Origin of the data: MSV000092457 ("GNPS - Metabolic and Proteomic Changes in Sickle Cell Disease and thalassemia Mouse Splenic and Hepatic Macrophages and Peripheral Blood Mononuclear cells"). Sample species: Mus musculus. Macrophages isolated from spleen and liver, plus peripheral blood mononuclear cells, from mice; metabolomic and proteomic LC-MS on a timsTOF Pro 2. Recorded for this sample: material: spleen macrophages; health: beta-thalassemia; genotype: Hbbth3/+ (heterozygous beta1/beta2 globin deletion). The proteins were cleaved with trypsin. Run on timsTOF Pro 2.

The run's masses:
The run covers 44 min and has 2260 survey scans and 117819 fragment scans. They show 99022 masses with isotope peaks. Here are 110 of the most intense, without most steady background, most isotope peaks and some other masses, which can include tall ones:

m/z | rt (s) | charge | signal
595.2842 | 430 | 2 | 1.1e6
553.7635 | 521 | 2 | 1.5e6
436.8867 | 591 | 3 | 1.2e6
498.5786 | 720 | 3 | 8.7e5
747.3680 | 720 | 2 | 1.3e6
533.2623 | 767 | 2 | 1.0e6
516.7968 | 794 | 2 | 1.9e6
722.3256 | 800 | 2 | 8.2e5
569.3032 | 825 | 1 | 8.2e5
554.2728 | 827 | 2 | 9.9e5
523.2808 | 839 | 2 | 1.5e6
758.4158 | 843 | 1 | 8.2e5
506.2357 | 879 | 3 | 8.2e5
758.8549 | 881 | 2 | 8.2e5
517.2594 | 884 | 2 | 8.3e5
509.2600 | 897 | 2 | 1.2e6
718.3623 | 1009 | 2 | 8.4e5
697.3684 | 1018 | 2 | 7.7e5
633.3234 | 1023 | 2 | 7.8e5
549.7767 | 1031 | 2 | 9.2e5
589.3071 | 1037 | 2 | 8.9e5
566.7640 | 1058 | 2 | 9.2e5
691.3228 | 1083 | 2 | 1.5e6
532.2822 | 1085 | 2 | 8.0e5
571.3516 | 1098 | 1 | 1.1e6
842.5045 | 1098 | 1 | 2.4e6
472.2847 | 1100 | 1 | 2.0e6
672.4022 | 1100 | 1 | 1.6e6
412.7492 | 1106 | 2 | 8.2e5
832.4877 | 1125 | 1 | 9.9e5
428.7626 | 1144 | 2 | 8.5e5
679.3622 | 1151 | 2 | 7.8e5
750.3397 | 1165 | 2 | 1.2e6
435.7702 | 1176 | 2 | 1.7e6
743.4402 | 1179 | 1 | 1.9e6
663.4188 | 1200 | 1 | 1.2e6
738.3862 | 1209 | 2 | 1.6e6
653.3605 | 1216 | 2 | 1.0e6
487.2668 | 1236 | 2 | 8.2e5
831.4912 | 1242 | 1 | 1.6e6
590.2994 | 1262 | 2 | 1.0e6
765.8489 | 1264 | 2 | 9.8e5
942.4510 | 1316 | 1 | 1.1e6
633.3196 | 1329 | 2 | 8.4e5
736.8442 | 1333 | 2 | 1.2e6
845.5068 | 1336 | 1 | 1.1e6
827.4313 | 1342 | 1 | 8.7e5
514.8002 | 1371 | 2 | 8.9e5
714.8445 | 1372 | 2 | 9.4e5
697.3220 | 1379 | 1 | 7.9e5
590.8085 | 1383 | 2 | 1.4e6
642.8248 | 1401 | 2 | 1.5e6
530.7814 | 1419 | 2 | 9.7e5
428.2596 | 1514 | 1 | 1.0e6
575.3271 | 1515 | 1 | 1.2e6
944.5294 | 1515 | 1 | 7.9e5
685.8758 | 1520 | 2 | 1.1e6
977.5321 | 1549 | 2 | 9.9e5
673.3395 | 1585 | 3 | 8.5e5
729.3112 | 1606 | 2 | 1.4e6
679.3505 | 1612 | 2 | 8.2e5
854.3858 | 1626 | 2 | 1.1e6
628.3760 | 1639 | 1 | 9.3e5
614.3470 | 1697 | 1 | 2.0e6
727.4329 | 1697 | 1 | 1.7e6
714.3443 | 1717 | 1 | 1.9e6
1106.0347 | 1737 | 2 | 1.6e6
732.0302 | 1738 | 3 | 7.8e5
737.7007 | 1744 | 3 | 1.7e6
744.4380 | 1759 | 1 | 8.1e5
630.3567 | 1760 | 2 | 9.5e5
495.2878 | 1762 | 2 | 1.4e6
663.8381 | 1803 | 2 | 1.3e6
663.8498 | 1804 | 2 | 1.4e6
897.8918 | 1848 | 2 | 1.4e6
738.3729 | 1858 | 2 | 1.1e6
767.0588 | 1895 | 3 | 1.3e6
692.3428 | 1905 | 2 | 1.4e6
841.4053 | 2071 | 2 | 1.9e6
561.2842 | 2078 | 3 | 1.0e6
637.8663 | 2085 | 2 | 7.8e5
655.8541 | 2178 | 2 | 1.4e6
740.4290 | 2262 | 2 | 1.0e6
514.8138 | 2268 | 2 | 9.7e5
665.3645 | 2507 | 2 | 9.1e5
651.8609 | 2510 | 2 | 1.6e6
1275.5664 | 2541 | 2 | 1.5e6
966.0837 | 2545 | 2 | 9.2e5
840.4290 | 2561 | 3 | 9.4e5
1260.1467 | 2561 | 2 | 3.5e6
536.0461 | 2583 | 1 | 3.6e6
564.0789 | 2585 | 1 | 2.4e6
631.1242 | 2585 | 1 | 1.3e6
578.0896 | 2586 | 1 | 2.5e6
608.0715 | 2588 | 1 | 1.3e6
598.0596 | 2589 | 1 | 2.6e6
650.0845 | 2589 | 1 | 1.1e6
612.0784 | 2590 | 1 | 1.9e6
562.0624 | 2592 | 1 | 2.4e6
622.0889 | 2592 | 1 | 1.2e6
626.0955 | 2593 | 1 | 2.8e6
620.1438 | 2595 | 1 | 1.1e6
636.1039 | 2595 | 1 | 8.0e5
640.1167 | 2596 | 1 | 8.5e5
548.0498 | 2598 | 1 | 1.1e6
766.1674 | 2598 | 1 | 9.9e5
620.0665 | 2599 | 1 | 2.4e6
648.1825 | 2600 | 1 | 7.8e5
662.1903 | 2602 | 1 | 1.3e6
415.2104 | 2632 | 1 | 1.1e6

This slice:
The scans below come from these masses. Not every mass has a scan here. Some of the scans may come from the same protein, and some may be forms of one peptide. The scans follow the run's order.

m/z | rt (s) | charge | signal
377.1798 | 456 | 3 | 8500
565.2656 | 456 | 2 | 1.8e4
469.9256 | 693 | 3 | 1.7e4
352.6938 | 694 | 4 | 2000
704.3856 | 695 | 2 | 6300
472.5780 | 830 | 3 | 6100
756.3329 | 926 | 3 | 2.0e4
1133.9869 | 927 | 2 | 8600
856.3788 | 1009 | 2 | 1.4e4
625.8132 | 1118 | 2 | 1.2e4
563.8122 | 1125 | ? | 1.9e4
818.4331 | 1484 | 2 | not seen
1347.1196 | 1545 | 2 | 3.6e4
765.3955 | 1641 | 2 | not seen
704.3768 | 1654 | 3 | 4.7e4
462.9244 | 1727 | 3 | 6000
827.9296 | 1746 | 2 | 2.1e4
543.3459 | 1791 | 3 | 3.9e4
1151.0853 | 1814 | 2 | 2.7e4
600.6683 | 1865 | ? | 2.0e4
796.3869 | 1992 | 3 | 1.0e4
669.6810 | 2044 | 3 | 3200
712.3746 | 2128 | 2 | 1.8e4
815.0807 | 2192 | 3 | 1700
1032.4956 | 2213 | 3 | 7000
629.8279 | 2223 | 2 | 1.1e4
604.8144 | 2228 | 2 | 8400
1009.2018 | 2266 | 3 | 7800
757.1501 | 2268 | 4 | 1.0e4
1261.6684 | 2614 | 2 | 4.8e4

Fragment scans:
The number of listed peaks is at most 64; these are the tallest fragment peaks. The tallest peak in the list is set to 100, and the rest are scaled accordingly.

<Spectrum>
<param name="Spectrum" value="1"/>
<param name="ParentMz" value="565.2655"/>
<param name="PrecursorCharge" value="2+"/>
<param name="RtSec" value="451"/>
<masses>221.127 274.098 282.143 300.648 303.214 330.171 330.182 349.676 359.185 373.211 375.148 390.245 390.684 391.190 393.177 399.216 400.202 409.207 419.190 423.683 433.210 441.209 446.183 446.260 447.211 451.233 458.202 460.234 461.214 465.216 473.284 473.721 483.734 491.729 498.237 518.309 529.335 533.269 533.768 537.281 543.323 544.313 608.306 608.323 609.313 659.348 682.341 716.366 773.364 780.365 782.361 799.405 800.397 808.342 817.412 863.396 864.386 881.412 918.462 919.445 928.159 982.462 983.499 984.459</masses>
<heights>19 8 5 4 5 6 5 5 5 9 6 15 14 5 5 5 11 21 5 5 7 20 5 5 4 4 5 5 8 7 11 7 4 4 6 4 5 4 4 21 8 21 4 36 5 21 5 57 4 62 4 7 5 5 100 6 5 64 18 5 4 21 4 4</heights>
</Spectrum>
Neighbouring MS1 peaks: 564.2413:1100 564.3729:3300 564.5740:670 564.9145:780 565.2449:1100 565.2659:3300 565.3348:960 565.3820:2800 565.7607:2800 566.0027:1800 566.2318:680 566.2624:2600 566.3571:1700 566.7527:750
Assigned peaks: 303.214 is y2, 390.245 is y3, 537.281 is y4, 608.323 is y5, 780.365 is y7, 390.684 is y7^2+, 881.412 is y8, 441.209 is y8^2+, 982.462 is y9, 491.729 is y9^2+, 473.284 is y4-64, 659.348 is y6-64, 716.366 is y7-64, 817.412 is y8-64, 863.396 is y8-18, 864.386 is y8-17, 918.462 is y9-64, 221.127 is a2, 533.269 is p-64^2+, 375.148 is int TTGD, 533.768 is p-64^2+ isotope
Putative peptide: FTTGDAM[Oxidation]SKR
Reliability: confident, 99%
Next best: none in contention
Protein: Coactosin-like protein (Cotl1, Q9CQI6)

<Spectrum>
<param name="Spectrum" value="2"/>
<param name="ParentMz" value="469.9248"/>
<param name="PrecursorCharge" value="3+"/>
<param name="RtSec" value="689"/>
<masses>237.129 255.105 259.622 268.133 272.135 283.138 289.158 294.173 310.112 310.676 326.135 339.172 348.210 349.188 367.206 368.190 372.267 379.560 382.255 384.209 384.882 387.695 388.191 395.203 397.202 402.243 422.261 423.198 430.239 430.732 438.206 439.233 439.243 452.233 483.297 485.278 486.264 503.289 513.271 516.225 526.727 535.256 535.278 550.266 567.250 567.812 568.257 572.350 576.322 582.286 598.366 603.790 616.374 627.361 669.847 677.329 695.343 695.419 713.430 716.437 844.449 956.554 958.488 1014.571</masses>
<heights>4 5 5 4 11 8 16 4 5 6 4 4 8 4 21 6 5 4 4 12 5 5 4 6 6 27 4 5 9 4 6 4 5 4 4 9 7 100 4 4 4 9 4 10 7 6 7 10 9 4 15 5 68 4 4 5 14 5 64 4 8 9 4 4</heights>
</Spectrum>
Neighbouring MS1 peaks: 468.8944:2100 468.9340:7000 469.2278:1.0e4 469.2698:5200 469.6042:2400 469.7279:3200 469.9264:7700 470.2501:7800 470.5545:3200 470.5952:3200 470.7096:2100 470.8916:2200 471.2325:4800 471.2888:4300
Assigned peaks: 289.158 is y2, 402.243 is y3, 503.289 is y4, 616.374 is y5, 713.430 is y6, 956.554 is y8, 395.203 is b4, 452.233 is b5, 567.250 is b6, 695.343 is b7, 272.135 is y2-17, 485.278 is y4-18, 486.264 is y4-17, 598.366 is y5-18, 695.419 is y6-18, 348.210 is y6-18^2+, 677.329 is b7-18, 339.172 is b7-18^2+, 387.695 is b8-18^2+, 388.191 is b8-17^2+, 367.206 is a4, 310.112 is int HGD, 423.198 is int LHGD, 438.206 is int HGDK
Putative peptide: GSLHGDKPLTINR
Reliability: confident, 99%
Next best: none in contention
Protein: Pro-interleukin-16 (Il16, O54824)

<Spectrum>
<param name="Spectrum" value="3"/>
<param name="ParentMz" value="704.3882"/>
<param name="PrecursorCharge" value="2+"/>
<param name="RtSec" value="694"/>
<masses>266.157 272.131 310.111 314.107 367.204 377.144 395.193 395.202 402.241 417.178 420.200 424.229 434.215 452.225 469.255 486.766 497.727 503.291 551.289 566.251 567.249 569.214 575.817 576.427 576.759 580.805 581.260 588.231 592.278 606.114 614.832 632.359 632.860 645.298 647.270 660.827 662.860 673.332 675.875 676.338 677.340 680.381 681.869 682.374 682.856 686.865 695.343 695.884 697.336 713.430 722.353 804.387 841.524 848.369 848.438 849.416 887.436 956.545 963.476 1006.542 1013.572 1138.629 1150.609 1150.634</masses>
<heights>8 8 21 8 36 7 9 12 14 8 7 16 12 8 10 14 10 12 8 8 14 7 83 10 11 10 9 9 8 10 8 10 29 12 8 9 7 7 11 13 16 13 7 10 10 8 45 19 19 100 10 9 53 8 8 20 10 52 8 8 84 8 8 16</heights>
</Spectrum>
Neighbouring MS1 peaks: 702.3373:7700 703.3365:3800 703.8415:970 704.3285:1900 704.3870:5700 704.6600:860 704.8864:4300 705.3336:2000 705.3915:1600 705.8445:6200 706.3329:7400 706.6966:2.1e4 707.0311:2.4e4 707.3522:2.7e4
Same neutral mass as scan 2, in a different charge state and at about the same time. The peaks in common include scan 2's b4, b5, b6, b7, y3, y4, y6 and y8.
Assigned peaks: 402.241 is y3, 503.291 is y4, 713.430 is y6, 841.524 is y7, 956.545 is y8, 1013.572 is y9, 1150.634 is y10, 575.817 is y10^2+, 632.359 is y11^2+, 675.875 is y12^2+, 395.202 is b4, 452.225 is b5, 567.249 is b6, 695.343 is b7, 1006.542 is b10, 272.131 is y2-17, 434.215 is b5-18, 677.340 is b7-18, 424.229 is a5, 310.111 is int HGD
Putative peptide: GSLHGDKPLTINR
Reliability: confident, 99%
Next best: none in contention
Protein: Pro-interleukin-16 (Il16, O54824)

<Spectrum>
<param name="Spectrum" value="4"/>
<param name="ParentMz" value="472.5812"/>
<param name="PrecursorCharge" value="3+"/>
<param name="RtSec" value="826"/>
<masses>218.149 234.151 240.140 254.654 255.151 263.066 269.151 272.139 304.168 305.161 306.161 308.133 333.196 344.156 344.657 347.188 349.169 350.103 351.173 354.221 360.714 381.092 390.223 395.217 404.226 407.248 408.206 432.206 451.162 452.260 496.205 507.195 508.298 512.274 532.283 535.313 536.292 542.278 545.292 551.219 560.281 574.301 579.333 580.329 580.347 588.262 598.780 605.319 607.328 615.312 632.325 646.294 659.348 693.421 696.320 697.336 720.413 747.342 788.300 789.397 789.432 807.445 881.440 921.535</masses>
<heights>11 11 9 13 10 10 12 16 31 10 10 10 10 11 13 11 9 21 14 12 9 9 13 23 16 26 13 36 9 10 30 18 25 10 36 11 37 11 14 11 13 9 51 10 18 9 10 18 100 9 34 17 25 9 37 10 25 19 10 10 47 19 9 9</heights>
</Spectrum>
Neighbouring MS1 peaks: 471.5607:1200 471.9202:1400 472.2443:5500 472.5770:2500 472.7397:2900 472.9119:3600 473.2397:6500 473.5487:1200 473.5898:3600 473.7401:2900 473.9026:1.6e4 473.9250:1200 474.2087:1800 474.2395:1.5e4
Assigned peaks: 349.169 is y3, 496.205 is y4, 696.320 is y6, 407.248 is b3, 536.292 is b4, 607.328 is b5, 304.168 is b5^2+, 720.413 is b6, 807.445 is b7, 404.226 is b7^2+, 545.292 is y5-64, 632.325 is y6-64, 432.206 is y8-17^2+, 390.223 is b3-17, 789.432 is b7-18, 395.217 is b7-18^2+, 508.298 is a4, 579.333 is a5, 263.066 is int M[Oxidation]D, 350.103 is int M[Oxidation]DS
Putative peptide: HRLEAISIM[Oxidation]DSK
Reliability: confident, 99%
Next best: none in contention
Protein: Valine--tRNA ligase (Vars1, Q9Z1Q9)

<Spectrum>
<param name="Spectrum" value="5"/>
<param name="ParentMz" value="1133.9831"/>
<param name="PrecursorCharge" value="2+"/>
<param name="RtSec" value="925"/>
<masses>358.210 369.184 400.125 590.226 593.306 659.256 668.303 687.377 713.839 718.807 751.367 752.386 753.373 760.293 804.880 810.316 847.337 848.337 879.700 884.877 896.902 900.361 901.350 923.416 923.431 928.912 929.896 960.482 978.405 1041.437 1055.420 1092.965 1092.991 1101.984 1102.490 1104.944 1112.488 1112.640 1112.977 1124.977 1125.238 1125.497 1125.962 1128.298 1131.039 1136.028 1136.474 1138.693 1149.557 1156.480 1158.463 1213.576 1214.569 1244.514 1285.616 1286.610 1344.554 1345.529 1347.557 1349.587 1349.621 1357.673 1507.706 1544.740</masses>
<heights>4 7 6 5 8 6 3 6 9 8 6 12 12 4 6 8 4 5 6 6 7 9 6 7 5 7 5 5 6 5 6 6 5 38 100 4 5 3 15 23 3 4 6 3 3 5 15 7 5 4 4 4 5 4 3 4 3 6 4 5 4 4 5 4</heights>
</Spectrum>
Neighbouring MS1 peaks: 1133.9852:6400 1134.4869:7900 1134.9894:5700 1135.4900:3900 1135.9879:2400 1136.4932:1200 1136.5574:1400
Assigned peaks: 593.306 is y5, 751.367 is y7, 923.431 is y9, 1349.621 is y13, 1507.706 is y15, 804.880 is y16^2+, 884.877 is y17^2+, 659.256 is b5, 760.293 is b6, 847.337 is b7, 1055.420 is b9, 1156.480 is b10, 1344.554 is b12, 358.210 is y3-17, 960.482 is y10-64, 1285.616 is y13-64, 1544.740 is y16-64, 900.361 is b8-18, 1124.977 is p-18^2+, 1125.497 is p-17^2+, 1286.610 is y13-64 isotope
Putative peptide: TYFSC[Carbamidomethyl]TSAHTSTGDGTAM[Oxidation]VTR
Reliability: confident, 99%
Next best: none in contention
Protein: Succinate dehydrogenase [ubiquinone] flavoprotein subunit, mitochondrial (Sdha, Q8K2B3)

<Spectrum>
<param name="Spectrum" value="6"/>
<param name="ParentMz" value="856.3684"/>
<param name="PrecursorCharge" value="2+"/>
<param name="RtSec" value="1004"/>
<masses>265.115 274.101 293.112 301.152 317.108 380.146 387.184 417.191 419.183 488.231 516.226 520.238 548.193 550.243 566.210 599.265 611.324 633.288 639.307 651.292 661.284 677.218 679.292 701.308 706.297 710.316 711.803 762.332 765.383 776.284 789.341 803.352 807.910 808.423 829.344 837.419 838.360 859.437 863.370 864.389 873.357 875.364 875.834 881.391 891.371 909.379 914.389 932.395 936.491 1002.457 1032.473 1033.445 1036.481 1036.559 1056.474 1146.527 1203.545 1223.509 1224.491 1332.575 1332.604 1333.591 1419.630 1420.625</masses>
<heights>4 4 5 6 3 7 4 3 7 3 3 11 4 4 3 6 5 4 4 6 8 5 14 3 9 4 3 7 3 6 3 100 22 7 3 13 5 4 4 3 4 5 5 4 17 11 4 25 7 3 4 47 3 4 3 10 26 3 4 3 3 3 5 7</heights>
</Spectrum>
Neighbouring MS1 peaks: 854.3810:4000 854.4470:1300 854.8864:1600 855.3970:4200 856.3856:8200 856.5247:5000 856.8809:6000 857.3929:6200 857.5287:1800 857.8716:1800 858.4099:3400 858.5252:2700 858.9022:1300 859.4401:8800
Assigned peaks: 419.183 is y3, 520.238 is y4, 706.297 is y6, 803.352 is y7, 932.395 is y8, 1033.445 is y9, 1146.527 is y10, 1203.545 is y11, 1332.604 is y12, 1419.630 is y13, 710.316 is y13^2+, 293.112 is b2, 380.146 is b3, 566.210 is b5, 679.292 is b6, 909.379 is b8, 914.389 is y8-18, 701.308 is y13-18^2+, 548.193 is b5-18, 661.284 is b6-18, 762.332 is b7-18, 891.371 is b8-18, 265.115 is a2, 881.391 is a8, 387.184 is int SEGL, 1420.625 is y13 isotope
Putative peptide: EYSEGLTEPGETEDR
Reliability: confident, 99%
Next best: none in contention
Protein: Pro-interleukin-16 (Il16, O54824)

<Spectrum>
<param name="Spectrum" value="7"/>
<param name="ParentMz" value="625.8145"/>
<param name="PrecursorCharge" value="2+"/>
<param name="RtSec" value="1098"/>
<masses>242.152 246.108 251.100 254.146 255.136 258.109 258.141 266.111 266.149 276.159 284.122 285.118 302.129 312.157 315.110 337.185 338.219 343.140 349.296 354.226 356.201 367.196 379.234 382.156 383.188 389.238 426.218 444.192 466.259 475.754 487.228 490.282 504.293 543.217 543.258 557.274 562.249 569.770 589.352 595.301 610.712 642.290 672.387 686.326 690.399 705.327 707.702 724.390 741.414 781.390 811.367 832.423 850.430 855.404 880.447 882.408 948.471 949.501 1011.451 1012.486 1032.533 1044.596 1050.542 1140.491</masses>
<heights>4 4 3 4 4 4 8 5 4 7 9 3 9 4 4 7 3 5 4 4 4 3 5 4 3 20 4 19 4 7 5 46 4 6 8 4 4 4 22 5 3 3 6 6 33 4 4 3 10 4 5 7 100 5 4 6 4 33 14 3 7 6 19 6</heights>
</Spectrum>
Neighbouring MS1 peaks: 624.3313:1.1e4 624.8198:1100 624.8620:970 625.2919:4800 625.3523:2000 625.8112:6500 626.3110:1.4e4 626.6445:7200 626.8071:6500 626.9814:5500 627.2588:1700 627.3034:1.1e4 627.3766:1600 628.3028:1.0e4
Assigned peaks: 389.238 is y3, 490.282 is y4, 589.352 is y5, 690.399 is y6, 850.430 is y7, 949.501 is y8, 1050.542 is y9, 302.129 is b3, 258.141 is y2-18, 672.387 is y6-18, 832.423 is y7-18, 1032.533 is y9-18, 284.122 is b3-18, 383.188 is b4-18, 543.217 is b5-18
Putative peptide: EATVC[Carbamidomethyl]TVTLEK
Reliability: confident, 99%
Next best: none in contention
Protein: Pro-interleukin-16 (Il16, O54824)

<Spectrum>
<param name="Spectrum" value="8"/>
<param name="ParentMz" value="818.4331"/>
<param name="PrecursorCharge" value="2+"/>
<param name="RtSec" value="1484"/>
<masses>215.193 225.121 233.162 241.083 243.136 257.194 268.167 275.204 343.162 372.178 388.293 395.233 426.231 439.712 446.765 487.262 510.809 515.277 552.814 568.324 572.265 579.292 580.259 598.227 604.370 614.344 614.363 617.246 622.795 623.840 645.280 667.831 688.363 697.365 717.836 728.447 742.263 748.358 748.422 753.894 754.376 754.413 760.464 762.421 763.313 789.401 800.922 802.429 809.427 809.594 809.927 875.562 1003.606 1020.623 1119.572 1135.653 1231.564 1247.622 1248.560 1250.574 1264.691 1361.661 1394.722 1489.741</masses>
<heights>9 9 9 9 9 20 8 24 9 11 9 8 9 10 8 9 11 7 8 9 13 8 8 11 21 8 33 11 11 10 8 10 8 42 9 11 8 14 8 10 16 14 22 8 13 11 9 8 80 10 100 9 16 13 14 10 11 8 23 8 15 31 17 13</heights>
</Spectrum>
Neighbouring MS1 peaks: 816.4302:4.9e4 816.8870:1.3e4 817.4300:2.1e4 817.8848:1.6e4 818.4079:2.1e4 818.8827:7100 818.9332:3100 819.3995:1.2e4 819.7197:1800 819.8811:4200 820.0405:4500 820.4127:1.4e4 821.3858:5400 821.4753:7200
Assigned peaks: 275.204 is y2, 388.293 is y3, 604.370 is y5, 760.464 is y6, 1020.623 is y8, 510.809 is y8^2+, 1135.653 is y9, 568.324 is y9^2+, 1264.691 is y10, 697.365 is y11^2+, 243.136 is b2, 372.178 is b3, 763.313 is b6, 1248.560 is b10, 1361.661 is b11, 1489.741 is b12, 1003.606 is y8-17, 623.840 is y10-18^2+, 688.363 is y11-18^2+, 225.121 is b2-18, 598.227 is b5-18, 1231.564 is b10-17, 809.427 is p-18^2+, 809.927 is p-17^2+
Putative peptide: ELEEDFIRSELKK
Reliability: confident, 99%
Next best: none in contention
Protein: Coactosin-like protein (Cotl1, Q9CQI6)

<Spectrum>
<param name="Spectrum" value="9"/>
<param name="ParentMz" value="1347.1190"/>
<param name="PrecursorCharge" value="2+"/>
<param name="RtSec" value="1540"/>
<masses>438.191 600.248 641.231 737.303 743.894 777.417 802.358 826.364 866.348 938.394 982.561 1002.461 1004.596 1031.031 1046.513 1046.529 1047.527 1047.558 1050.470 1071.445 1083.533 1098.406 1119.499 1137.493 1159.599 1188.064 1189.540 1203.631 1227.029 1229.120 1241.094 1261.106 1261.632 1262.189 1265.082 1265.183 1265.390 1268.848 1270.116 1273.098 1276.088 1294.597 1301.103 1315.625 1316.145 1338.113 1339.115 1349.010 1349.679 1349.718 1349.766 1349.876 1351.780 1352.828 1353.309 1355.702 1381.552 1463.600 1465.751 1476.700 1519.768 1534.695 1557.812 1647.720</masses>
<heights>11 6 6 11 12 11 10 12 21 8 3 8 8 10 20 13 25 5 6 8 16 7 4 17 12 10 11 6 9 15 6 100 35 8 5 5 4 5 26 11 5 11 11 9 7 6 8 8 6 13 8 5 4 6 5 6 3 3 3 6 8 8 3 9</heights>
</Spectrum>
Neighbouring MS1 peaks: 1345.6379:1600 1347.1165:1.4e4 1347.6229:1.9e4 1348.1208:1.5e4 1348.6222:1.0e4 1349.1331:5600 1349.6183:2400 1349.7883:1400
Assigned peaks: no assignments
Putative peptide: not identified

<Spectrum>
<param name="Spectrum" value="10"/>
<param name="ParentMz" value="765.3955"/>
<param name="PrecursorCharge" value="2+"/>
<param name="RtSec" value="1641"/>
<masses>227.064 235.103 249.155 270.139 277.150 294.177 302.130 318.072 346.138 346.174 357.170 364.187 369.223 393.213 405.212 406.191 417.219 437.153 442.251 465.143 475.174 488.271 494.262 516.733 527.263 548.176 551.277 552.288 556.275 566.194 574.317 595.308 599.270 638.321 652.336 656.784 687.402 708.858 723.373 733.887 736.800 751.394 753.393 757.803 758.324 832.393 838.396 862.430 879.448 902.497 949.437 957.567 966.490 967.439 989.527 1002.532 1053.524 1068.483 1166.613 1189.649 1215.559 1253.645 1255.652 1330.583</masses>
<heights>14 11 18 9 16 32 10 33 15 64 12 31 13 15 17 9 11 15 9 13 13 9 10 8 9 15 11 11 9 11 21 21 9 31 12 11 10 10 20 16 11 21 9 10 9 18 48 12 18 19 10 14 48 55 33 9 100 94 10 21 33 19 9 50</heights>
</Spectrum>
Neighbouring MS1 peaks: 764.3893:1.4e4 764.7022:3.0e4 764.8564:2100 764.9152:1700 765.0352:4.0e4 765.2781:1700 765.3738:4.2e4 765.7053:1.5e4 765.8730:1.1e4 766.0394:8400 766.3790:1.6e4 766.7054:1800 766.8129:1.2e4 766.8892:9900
Assigned peaks: 393.213 is y3, 551.277 is y5, 638.321 is y6, 751.394 is y7, 879.448 is y8, 966.490 is y9, 1053.524 is y10, 527.263 is y10^2+, 1166.613 is y11, 1253.645 is y12, 708.858 is y13^2+, 277.150 is b2, 364.187 is b3, 574.317 is y6-64, 687.402 is y7-64, 862.430 is y8-17, 902.497 is y9-64, 989.527 is y10-64, 346.174 is b3-18, 249.155 is a2
Putative peptide: LYSISSQLSSAVM[Oxidation]K
Reliability: confident, 99%
Next best: none in contention
Protein: Pro-interleukin-16 (Il16, O54824)

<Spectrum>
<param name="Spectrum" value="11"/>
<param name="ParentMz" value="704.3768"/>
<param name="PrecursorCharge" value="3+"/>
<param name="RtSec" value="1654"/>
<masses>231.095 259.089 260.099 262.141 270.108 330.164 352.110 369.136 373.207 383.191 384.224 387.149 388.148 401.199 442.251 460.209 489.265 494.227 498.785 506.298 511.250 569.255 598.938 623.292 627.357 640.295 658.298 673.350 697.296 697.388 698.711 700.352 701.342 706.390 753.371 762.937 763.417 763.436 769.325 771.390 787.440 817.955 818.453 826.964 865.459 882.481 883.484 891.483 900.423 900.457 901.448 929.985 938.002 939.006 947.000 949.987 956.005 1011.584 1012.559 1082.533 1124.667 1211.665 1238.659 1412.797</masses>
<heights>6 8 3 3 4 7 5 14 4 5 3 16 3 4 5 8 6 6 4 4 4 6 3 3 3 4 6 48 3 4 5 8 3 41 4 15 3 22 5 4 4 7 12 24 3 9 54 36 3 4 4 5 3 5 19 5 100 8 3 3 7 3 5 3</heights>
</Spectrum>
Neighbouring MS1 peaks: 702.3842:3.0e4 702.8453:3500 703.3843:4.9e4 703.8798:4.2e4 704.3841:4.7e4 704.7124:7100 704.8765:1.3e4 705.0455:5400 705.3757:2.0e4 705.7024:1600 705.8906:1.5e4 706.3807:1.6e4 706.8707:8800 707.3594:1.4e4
Assigned peaks: 262.141 is y2, 489.265 is y4, 673.350 is y6, 883.484 is y8, 442.251 is y8^2+, 1011.584 is y9, 506.298 is y9^2+, 1124.667 is y10, 627.357 is y11^2+, 706.390 is y13^2+, 762.937 is y14^2+, 826.964 is y15^2+, 891.483 is y16^2+, 956.005 is y17^2+, 1012.559 is y18^2+, 330.164 is b3, 700.352 is b6, 697.388 is y13-18^2+, 817.955 is y15-18^2+, 818.453 is y15-17^2+, 882.481 is y16-18^2+, 947.000 is y17-18^2+, 569.255 is b5-18, 1082.533 is b10-18, 698.711 is p-17^3+, 387.149 is int EEQ, 763.436 is y14^2+ isotope
Putative peptide: SIEEQLGTEIKPIPSNIDK
Reliability: confident, 99%
Next best: none in contention
Protein: Probable ATP-dependent RNA helicase DDX6 (Ddx6, P54823)

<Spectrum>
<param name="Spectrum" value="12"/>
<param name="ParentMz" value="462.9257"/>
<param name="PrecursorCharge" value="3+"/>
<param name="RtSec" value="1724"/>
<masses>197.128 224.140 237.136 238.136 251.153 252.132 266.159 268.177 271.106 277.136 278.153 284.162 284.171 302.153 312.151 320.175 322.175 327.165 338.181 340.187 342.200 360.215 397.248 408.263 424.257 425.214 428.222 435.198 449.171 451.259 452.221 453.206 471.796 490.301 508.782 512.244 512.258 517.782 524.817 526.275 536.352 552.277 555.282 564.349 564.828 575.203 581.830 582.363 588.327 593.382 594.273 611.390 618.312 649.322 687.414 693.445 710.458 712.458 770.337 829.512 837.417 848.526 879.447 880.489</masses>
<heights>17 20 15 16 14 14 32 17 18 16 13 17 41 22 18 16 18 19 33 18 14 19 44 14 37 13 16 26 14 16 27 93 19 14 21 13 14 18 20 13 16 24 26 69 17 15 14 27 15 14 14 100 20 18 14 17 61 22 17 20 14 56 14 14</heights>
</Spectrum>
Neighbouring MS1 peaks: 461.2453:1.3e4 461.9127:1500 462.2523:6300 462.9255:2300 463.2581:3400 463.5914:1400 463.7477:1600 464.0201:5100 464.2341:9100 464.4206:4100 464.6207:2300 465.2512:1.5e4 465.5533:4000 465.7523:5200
Assigned peaks: 284.171 is y2, 397.248 is y3, 611.390 is y5, 710.458 is y6, 424.257 is y7^2+, 581.830 is y10^2+, 266.159 is y2-18, 593.382 is y5-18, 829.512 is y7-18, 471.796 is y8-18^2+, 197.128 is a2, 312.151 is a3, 338.181 is int SIH, 453.206 is int DSIH
Putative peptide: [Gln->pyro-Glu]-QLDSIHVTILHK
Reliability: confident, 99%
Next best: none in contention
Protein: Pro-interleukin-16 (Il16, O54824)

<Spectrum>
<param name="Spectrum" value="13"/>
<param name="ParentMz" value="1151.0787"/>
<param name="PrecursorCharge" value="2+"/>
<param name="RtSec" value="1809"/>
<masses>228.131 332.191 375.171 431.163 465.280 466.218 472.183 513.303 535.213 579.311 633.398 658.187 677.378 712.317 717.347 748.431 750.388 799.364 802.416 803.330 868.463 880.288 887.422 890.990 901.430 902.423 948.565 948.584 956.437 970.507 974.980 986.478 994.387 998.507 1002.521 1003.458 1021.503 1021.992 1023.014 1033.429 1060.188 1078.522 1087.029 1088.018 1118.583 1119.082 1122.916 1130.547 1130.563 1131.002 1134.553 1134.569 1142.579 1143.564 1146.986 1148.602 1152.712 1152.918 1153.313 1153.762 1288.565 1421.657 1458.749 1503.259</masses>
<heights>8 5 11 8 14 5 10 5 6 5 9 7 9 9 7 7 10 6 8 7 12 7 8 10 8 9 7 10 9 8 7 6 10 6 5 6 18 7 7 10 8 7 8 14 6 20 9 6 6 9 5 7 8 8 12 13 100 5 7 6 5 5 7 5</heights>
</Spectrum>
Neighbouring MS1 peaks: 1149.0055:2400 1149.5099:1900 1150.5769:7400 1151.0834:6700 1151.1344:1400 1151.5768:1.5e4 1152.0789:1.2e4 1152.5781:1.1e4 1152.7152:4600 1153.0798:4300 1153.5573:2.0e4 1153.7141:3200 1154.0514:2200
Assigned peaks: 802.416 is y7, 1002.521 is y9, 998.507 is b9, 750.388 is b14^2+, 1142.579 is p-17^2+
Putative peptide: [Acetyl]-STARTENPVIMGLSSQNGQLR
Reliability: tentative, 45%
Next best: none in contention
Protein: Probable ATP-dependent RNA helicase DDX6 (Ddx6, P54823), if the peptide is right

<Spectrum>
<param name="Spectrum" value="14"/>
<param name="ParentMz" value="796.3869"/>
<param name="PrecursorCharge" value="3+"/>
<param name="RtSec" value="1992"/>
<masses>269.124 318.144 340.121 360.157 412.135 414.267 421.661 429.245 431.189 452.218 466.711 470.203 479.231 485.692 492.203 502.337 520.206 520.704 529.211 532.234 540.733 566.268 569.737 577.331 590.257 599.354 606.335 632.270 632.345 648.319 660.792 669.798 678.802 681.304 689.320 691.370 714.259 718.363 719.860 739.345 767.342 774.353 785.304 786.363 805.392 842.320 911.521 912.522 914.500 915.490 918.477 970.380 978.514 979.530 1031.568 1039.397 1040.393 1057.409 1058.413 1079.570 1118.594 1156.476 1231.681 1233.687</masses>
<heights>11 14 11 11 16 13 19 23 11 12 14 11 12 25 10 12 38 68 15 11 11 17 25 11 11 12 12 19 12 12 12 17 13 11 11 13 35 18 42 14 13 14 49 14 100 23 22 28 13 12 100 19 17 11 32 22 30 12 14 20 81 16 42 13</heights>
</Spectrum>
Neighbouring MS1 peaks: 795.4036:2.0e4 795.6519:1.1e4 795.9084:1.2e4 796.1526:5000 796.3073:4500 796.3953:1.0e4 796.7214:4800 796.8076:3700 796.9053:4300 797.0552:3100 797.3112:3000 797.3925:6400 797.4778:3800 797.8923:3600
Assigned peaks: 718.363 is y6, 805.392 is y7, 918.477 is y8, 1031.568 is y9, 1118.594 is y10, 1231.681 is y11, 412.135 is b3, 714.259 is b6, 785.304 is b7, 842.320 is b8, 421.661 is b8^2+, 970.380 is b9, 485.692 is b9^2+, 1057.409 is b10, 529.211 is b10^2+, 1156.476 is b11, 678.802 is b13^2+, 1039.397 is b10-18, 1040.393 is b10-17, 520.206 is b10-18^2+, 569.737 is b11-18^2+, 669.798 is b13-18^2+, 1058.413 is b10 isotope
Putative peptide: NHC[Carbamidomethyl]SSQAGQSVISLLSAEELEK
Reliability: confident, 99%
Next best: none in contention
Protein: Pro-interleukin-16 (Il16, O54824)

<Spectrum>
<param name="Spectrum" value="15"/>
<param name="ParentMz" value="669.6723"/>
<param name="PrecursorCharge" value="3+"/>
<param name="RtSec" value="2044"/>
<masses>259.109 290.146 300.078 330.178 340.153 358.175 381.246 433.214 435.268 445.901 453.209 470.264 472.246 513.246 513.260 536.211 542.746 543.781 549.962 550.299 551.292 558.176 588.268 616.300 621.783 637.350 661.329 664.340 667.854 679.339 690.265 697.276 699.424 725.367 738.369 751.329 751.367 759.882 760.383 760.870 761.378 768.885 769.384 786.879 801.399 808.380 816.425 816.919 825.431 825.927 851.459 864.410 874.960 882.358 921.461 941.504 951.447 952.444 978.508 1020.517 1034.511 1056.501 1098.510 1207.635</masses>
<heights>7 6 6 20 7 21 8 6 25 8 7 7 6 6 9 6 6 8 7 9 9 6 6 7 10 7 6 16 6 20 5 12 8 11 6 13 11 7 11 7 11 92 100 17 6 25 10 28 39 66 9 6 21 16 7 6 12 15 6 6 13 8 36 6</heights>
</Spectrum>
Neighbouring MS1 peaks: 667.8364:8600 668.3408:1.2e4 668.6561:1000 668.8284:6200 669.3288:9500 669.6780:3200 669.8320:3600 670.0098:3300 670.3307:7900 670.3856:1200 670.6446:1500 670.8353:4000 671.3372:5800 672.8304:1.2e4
Assigned peaks: 435.268 is y3, 550.299 is y4, 679.339 is y5, 808.380 is y6, 921.461 is y7, 667.854 is y10^2+, 725.367 is y11^2+, 768.885 is y12^2+, 825.431 is y13^2+, 874.960 is y14^2+, 259.109 is b2, 358.175 is b3, 543.781 is b9^2+, 786.879 is b13^2+, 661.329 is y5-18, 759.882 is y12-18^2+, 816.425 is y13-18^2+, 816.919 is y13-17^2+, 330.178 is a3, 760.383 is y12-18^2+ isotope, 769.384 is y12^2+ isotope, 825.927 is y13^2+ isotope
Putative peptide: [Glu->pyro-Glu]-EFVISDRKELEEDFIR
Reliability: leaning, 70%
Next best: none in contention
Protein: Coactosin-like protein (Cotl1, Q9CQI6), if the peptide is right

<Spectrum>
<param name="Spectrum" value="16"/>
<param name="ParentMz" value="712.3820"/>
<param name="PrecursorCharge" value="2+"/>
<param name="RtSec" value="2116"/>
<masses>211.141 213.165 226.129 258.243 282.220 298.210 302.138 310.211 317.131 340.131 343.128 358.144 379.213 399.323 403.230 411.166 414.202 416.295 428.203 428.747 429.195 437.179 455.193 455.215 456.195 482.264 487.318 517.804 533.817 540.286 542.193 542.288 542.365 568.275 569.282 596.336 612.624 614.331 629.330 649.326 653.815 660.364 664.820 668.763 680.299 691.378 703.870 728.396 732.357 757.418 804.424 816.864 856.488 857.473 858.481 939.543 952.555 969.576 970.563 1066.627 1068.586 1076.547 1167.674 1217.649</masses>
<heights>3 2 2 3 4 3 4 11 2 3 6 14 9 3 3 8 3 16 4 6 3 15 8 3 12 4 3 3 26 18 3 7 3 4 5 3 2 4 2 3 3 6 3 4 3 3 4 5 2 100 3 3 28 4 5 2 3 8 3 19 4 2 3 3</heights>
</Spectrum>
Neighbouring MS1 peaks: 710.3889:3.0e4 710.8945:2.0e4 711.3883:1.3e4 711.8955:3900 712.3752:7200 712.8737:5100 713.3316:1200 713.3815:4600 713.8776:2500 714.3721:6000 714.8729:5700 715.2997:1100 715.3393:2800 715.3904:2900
Assigned peaks: 416.295 is y3, 660.364 is y5, 757.418 is y6, 379.213 is y6^2+, 856.488 is y7, 428.747 is y7^2+, 969.576 is y8, 1066.627 is y9, 533.817 is y9^2+, 1167.674 is y10, 358.144 is b3, 455.193 is b4, 568.275 is b5, 952.555 is y8-17, 340.131 is b3-18, 437.179 is b4-18, 540.286 is a5, 703.870 is p-17^2+, 310.211 is int PLV, 455.215 is int PEDL
Putative peptide: C[Pyro-carbamidomethyl]LTPLVPEDLRK
Reliability: leaning, 75%
Next best: none in contention
Protein: Double-strand-break repair protein rad21 homolog (Rad21, Q61550), if the peptide is right

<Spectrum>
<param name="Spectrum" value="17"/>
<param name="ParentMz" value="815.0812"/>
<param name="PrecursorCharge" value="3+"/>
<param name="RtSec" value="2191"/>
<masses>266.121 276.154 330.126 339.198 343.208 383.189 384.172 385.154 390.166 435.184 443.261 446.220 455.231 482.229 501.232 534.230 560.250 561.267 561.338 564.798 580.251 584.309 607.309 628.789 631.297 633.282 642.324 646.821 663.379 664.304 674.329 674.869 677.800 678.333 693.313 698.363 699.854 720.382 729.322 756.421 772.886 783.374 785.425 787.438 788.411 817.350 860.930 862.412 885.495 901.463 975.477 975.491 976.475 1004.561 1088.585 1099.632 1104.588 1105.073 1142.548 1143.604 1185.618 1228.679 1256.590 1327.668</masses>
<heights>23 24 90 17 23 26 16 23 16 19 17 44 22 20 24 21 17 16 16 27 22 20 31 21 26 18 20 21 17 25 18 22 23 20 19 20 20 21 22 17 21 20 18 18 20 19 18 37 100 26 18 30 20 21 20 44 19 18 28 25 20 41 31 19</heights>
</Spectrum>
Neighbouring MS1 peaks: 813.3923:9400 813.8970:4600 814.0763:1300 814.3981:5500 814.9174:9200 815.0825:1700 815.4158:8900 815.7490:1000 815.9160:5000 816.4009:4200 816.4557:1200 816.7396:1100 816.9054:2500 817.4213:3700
Assigned peaks: 276.154 is y2, 862.412 is y7, 975.491 is y8, 1088.585 is y9, 1105.073 is y20^2+, 435.184 is b4, 1142.548 is b11, 1256.590 is b12, 628.789 is b12^2+, 678.333 is b13^2+
Putative peptide: AYAEELASHGLNVILISQEEEK
Reliability: fairly confident, 90%
Next best: none in contention
Protein: Inactive hydroxysteroid dehydrogenase-like protein 1 (Hsdl1, Q8BTX9)

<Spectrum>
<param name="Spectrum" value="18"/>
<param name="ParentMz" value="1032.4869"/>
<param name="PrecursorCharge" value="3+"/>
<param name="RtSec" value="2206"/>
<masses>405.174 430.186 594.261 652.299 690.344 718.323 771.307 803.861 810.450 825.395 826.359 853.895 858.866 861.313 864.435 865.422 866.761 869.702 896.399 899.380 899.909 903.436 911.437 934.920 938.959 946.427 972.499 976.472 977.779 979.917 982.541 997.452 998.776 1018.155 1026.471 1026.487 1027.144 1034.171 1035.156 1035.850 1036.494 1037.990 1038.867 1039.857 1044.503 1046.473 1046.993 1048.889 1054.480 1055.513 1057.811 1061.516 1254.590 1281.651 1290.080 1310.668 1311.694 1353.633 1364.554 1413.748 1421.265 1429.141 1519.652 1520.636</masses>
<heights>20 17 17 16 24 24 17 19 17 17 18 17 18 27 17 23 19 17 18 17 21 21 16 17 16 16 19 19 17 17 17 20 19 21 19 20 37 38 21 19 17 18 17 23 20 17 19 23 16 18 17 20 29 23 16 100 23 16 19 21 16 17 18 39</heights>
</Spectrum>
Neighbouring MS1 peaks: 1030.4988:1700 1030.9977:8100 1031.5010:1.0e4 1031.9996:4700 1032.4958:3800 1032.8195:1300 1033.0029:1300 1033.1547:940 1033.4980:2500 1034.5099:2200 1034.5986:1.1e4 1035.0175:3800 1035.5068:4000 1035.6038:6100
Assigned peaks: 976.472 is y8, 825.395 is b8-17, 1026.487 is p-18^3+
Putative peptide: VKVDDLDGFAEGGMIDQETVNAEWETVK
Reliability: tentative, 55%
Next best: none in contention
Protein: SR-related and CTD-associated factor 8 (Scaf8, Q6DID3), if the peptide is right

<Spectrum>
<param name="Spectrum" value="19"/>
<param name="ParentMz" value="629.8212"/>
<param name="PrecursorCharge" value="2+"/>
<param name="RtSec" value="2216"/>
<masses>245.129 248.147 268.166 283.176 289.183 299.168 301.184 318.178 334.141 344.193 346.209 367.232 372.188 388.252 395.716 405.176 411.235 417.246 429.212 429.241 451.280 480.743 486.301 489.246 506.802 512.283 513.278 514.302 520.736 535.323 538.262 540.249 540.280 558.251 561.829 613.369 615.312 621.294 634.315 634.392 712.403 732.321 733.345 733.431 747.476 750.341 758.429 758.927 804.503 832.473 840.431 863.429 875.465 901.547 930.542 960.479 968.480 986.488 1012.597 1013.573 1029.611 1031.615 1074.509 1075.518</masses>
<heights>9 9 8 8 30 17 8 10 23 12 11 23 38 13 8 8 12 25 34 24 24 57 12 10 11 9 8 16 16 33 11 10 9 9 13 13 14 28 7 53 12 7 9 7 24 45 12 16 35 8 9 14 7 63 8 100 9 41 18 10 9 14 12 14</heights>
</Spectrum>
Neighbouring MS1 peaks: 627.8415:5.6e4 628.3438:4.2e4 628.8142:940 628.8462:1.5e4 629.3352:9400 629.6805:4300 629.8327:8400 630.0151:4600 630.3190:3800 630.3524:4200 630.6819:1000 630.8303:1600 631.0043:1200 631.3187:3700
Assigned peaks: 621.294 is y4, 750.341 is y5, 863.429 is y6, 960.479 is y7, 480.743 is y7^2+, 1074.509 is y8, 299.168 is b3, 489.246 is y3-17, 732.321 is y5-18, 1075.518 is y8 isotope
Putative peptide: ALNPLEDW[Dioxidation]LR
Reliability: fairly confident, 85%
Next best: none in contention
Protein: Valine--tRNA ligase (Vars1, Q9Z1Q9)

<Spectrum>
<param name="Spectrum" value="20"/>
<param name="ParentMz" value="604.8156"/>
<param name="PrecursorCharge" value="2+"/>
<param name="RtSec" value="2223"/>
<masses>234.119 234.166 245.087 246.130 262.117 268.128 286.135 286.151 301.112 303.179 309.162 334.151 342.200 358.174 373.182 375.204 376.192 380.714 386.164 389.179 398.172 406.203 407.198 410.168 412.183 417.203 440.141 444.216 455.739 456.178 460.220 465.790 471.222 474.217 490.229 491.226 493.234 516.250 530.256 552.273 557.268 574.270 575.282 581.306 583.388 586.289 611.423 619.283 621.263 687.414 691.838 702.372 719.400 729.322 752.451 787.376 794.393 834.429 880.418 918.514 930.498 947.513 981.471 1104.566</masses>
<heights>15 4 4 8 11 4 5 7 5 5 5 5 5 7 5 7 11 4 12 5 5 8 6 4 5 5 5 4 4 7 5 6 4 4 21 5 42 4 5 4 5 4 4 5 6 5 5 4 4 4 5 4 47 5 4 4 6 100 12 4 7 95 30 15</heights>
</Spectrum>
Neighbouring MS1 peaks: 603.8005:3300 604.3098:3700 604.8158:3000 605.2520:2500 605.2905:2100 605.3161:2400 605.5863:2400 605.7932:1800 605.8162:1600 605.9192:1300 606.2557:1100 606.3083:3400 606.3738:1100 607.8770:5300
Assigned peaks: 406.203 is y4, 493.234 is y5, 719.400 is y7, 834.429 is y8, 947.513 is y9, 262.117 is b2, 375.204 is b3, 490.229 is b4, 389.179 is y4-17, 702.372 is y7-17, 358.174 is b3-17, 586.289 is b5-17, 342.200 is int LDL
Putative peptide: NFLDLISSSGR
Reliability: confident, 99%
Next best: none in contention
Protein: Ras GTPase-activating protein 3 (Rasa3, Q60790)

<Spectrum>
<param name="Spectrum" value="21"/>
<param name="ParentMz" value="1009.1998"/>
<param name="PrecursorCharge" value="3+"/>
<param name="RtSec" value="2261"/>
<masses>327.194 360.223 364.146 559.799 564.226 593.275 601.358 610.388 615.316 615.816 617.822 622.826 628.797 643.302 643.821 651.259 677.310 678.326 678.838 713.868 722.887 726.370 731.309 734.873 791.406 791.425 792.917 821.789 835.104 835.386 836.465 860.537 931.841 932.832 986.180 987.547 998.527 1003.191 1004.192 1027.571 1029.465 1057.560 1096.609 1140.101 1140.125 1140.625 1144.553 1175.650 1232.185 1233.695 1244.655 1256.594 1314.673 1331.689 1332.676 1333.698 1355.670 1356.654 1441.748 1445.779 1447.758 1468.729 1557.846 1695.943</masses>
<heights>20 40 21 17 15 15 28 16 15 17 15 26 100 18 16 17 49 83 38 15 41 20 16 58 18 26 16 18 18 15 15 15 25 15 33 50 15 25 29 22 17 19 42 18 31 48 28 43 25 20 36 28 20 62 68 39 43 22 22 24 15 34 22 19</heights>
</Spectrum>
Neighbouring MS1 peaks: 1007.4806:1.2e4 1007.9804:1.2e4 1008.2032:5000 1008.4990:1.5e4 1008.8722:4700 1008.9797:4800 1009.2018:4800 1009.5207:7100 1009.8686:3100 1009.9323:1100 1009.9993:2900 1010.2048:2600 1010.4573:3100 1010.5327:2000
Against scan 17, this peptide measures about 582.36 Da heavier. The peaks in common include scan 17's b12, b12^2+ and b13^2+. Shifted by that mass: that scan's y8 to 1557.846 (y14 here).
Assigned peaks: 360.223 is y4, 601.358 is y6, 987.547 is y9, 1244.655 is y11, 622.826 is y11^2+, 1331.689 is y12, 722.887 is y13^2+, 1557.846 is y14, 1027.571 is y19^2+, 564.226 is b5, 677.310 is b6, 835.386 is b8, 1029.465 is b10, 1256.594 is b12, 628.797 is b12^2+, 1355.670 is b13, 678.326 is b13^2+, 1468.729 is b14, 734.873 is b14^2+, 791.425 is b15^2+, 1333.698 is b24^2+, 1314.673 is y12-17, 713.868 is y13-18^2+, 726.370 is b14-17^2+, 1003.191 is p-18^3+
Putative peptide: AYAEELASHGLNVILISQEEEKLQAAAK
Reliability: confident, 99%
Next best: none in contention
Protein: Inactive hydroxysteroid dehydrogenase-like protein 1 (Hsdl1, Q8BTX9)

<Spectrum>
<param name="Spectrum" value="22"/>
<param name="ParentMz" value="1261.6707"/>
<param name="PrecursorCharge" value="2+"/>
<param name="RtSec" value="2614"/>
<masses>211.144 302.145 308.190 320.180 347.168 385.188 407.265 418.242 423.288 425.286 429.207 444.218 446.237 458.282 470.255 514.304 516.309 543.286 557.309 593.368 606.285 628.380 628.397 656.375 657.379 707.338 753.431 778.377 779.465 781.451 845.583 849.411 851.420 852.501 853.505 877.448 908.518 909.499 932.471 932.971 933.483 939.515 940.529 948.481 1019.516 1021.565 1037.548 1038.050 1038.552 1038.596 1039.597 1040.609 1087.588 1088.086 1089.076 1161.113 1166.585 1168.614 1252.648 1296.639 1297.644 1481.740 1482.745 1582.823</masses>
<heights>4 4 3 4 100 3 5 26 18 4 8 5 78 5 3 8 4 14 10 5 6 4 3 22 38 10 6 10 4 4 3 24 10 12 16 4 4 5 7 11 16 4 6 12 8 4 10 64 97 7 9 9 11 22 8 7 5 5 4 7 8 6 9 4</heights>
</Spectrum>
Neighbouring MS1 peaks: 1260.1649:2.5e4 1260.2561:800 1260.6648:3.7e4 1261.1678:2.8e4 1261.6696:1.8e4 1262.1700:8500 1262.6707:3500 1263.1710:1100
Assigned peaks: no assignments
Putative peptide: not identified
Seems to contain ions of: AQFVPLPVSVSVEFAVAATDC[Carbamidomethyl]IAK/2 at m/z 1260.16, with 347.168 is b3, 446.237 is b4, 656.375 is b6, 707.338 is y6, 753.431 is b7, 778.377 is y7, 849.411 is y8, 852.501 is b8, 948.481 is y9, 1019.516 is y10, 1038.596 is b10, 1166.585 is y11

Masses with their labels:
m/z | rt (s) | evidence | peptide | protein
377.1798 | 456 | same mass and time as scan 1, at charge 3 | FTTGDAM[Oxidation]SKR | Cotl1
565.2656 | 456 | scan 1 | FTTGDAM[Oxidation]SKR | Cotl1
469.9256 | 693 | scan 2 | GSLHGDKPLTINR | Il16
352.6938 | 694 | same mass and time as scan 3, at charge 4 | GSLHGDKPLTINR | Il16
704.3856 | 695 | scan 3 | GSLHGDKPLTINR | Il16
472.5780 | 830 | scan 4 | HRLEAISIM[Oxidation]DSK | Vars1
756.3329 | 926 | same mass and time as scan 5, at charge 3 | TYFSC[Carbamidomethyl]TSAHTSTGDGTAM[Oxidation]VTR | Sdha
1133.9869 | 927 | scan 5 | TYFSC[Carbamidomethyl]TSAHTSTGDGTAM[Oxidation]VTR | Sdha
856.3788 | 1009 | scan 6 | EYSEGLTEPGETEDR | Il16
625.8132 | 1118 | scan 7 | EATVC[Carbamidomethyl]TVTLEK | Il16
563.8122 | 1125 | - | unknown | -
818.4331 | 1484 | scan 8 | ELEEDFIRSELKK | Cotl1
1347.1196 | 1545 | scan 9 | unknown | -
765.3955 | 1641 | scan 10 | LYSISSQLSSAVM[Oxidation]K | Il16
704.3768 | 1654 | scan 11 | SIEEQLGTEIKPIPSNIDK | Ddx6
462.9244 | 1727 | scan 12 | [Gln->pyro-Glu]-QLDSIHVTILHK | Il16
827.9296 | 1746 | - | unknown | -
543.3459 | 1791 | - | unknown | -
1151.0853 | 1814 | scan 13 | [Acetyl]-STARTENPVIMGLSSQNGQLR (only a guess) | Ddx6, if the peptide is right
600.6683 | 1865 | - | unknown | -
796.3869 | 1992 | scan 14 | NHC[Carbamidomethyl]SSQAGQSVISLLSAEELEK | Il16
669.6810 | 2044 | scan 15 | [Glu->pyro-Glu]-EFVISDRKELEEDFIR (uncertain) | Cotl1, if the peptide is right
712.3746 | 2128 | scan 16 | C[Pyro-carbamidomethyl]LTPLVPEDLRK (uncertain) | Rad21, if the peptide is right
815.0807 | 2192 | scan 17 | AYAEELASHGLNVILISQEEEK | Hsdl1
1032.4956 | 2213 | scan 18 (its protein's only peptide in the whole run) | VKVDDLDGFAEGGMIDQETVNAEWETVK (uncertain) | Scaf8, if the peptide is right (rests on one peptide)
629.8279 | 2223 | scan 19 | ALNPLEDW[Dioxidation]LR | Vars1
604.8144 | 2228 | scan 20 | NFLDLISSSGR | Rasa3
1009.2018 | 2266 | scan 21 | AYAEELASHGLNVILISQEEEKLQAAAK | Hsdl1
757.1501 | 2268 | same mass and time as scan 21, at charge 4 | AYAEELASHGLNVILISQEEEKLQAAAK | Hsdl1
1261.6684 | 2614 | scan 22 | unknown | -

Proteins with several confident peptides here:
- Scans 1 and 8: 2 peptides of Coactosin-like protein (Cotl1, Q9CQI6). These scans cover residues 64-73 and 119-131 of its 142 residues. Scan 15 may belong here too.
- Scans 2, 3, 6, 7, 10, 12 and 14: 6 peptides of Pro-interleukin-16 (Il16, O54824). These scans cover residues 980-993, 1049-1085, 1100-1111, 1221-1231 and 1245-1257 of its 1322 residues.
- Scans 4 and 19: 2 peptides of Valine--tRNA ligase (Vars1, Q9Z1Q9). These scans cover residues 138-147 and 606-617 of its 1263 residues.
- Scans 17 and 21: 2 peptides of Inactive hydroxysteroid dehydrogenase-like protein 1 (Hsdl1, Q8BTX9). These scans cover residues 82-109 of its 330 residues.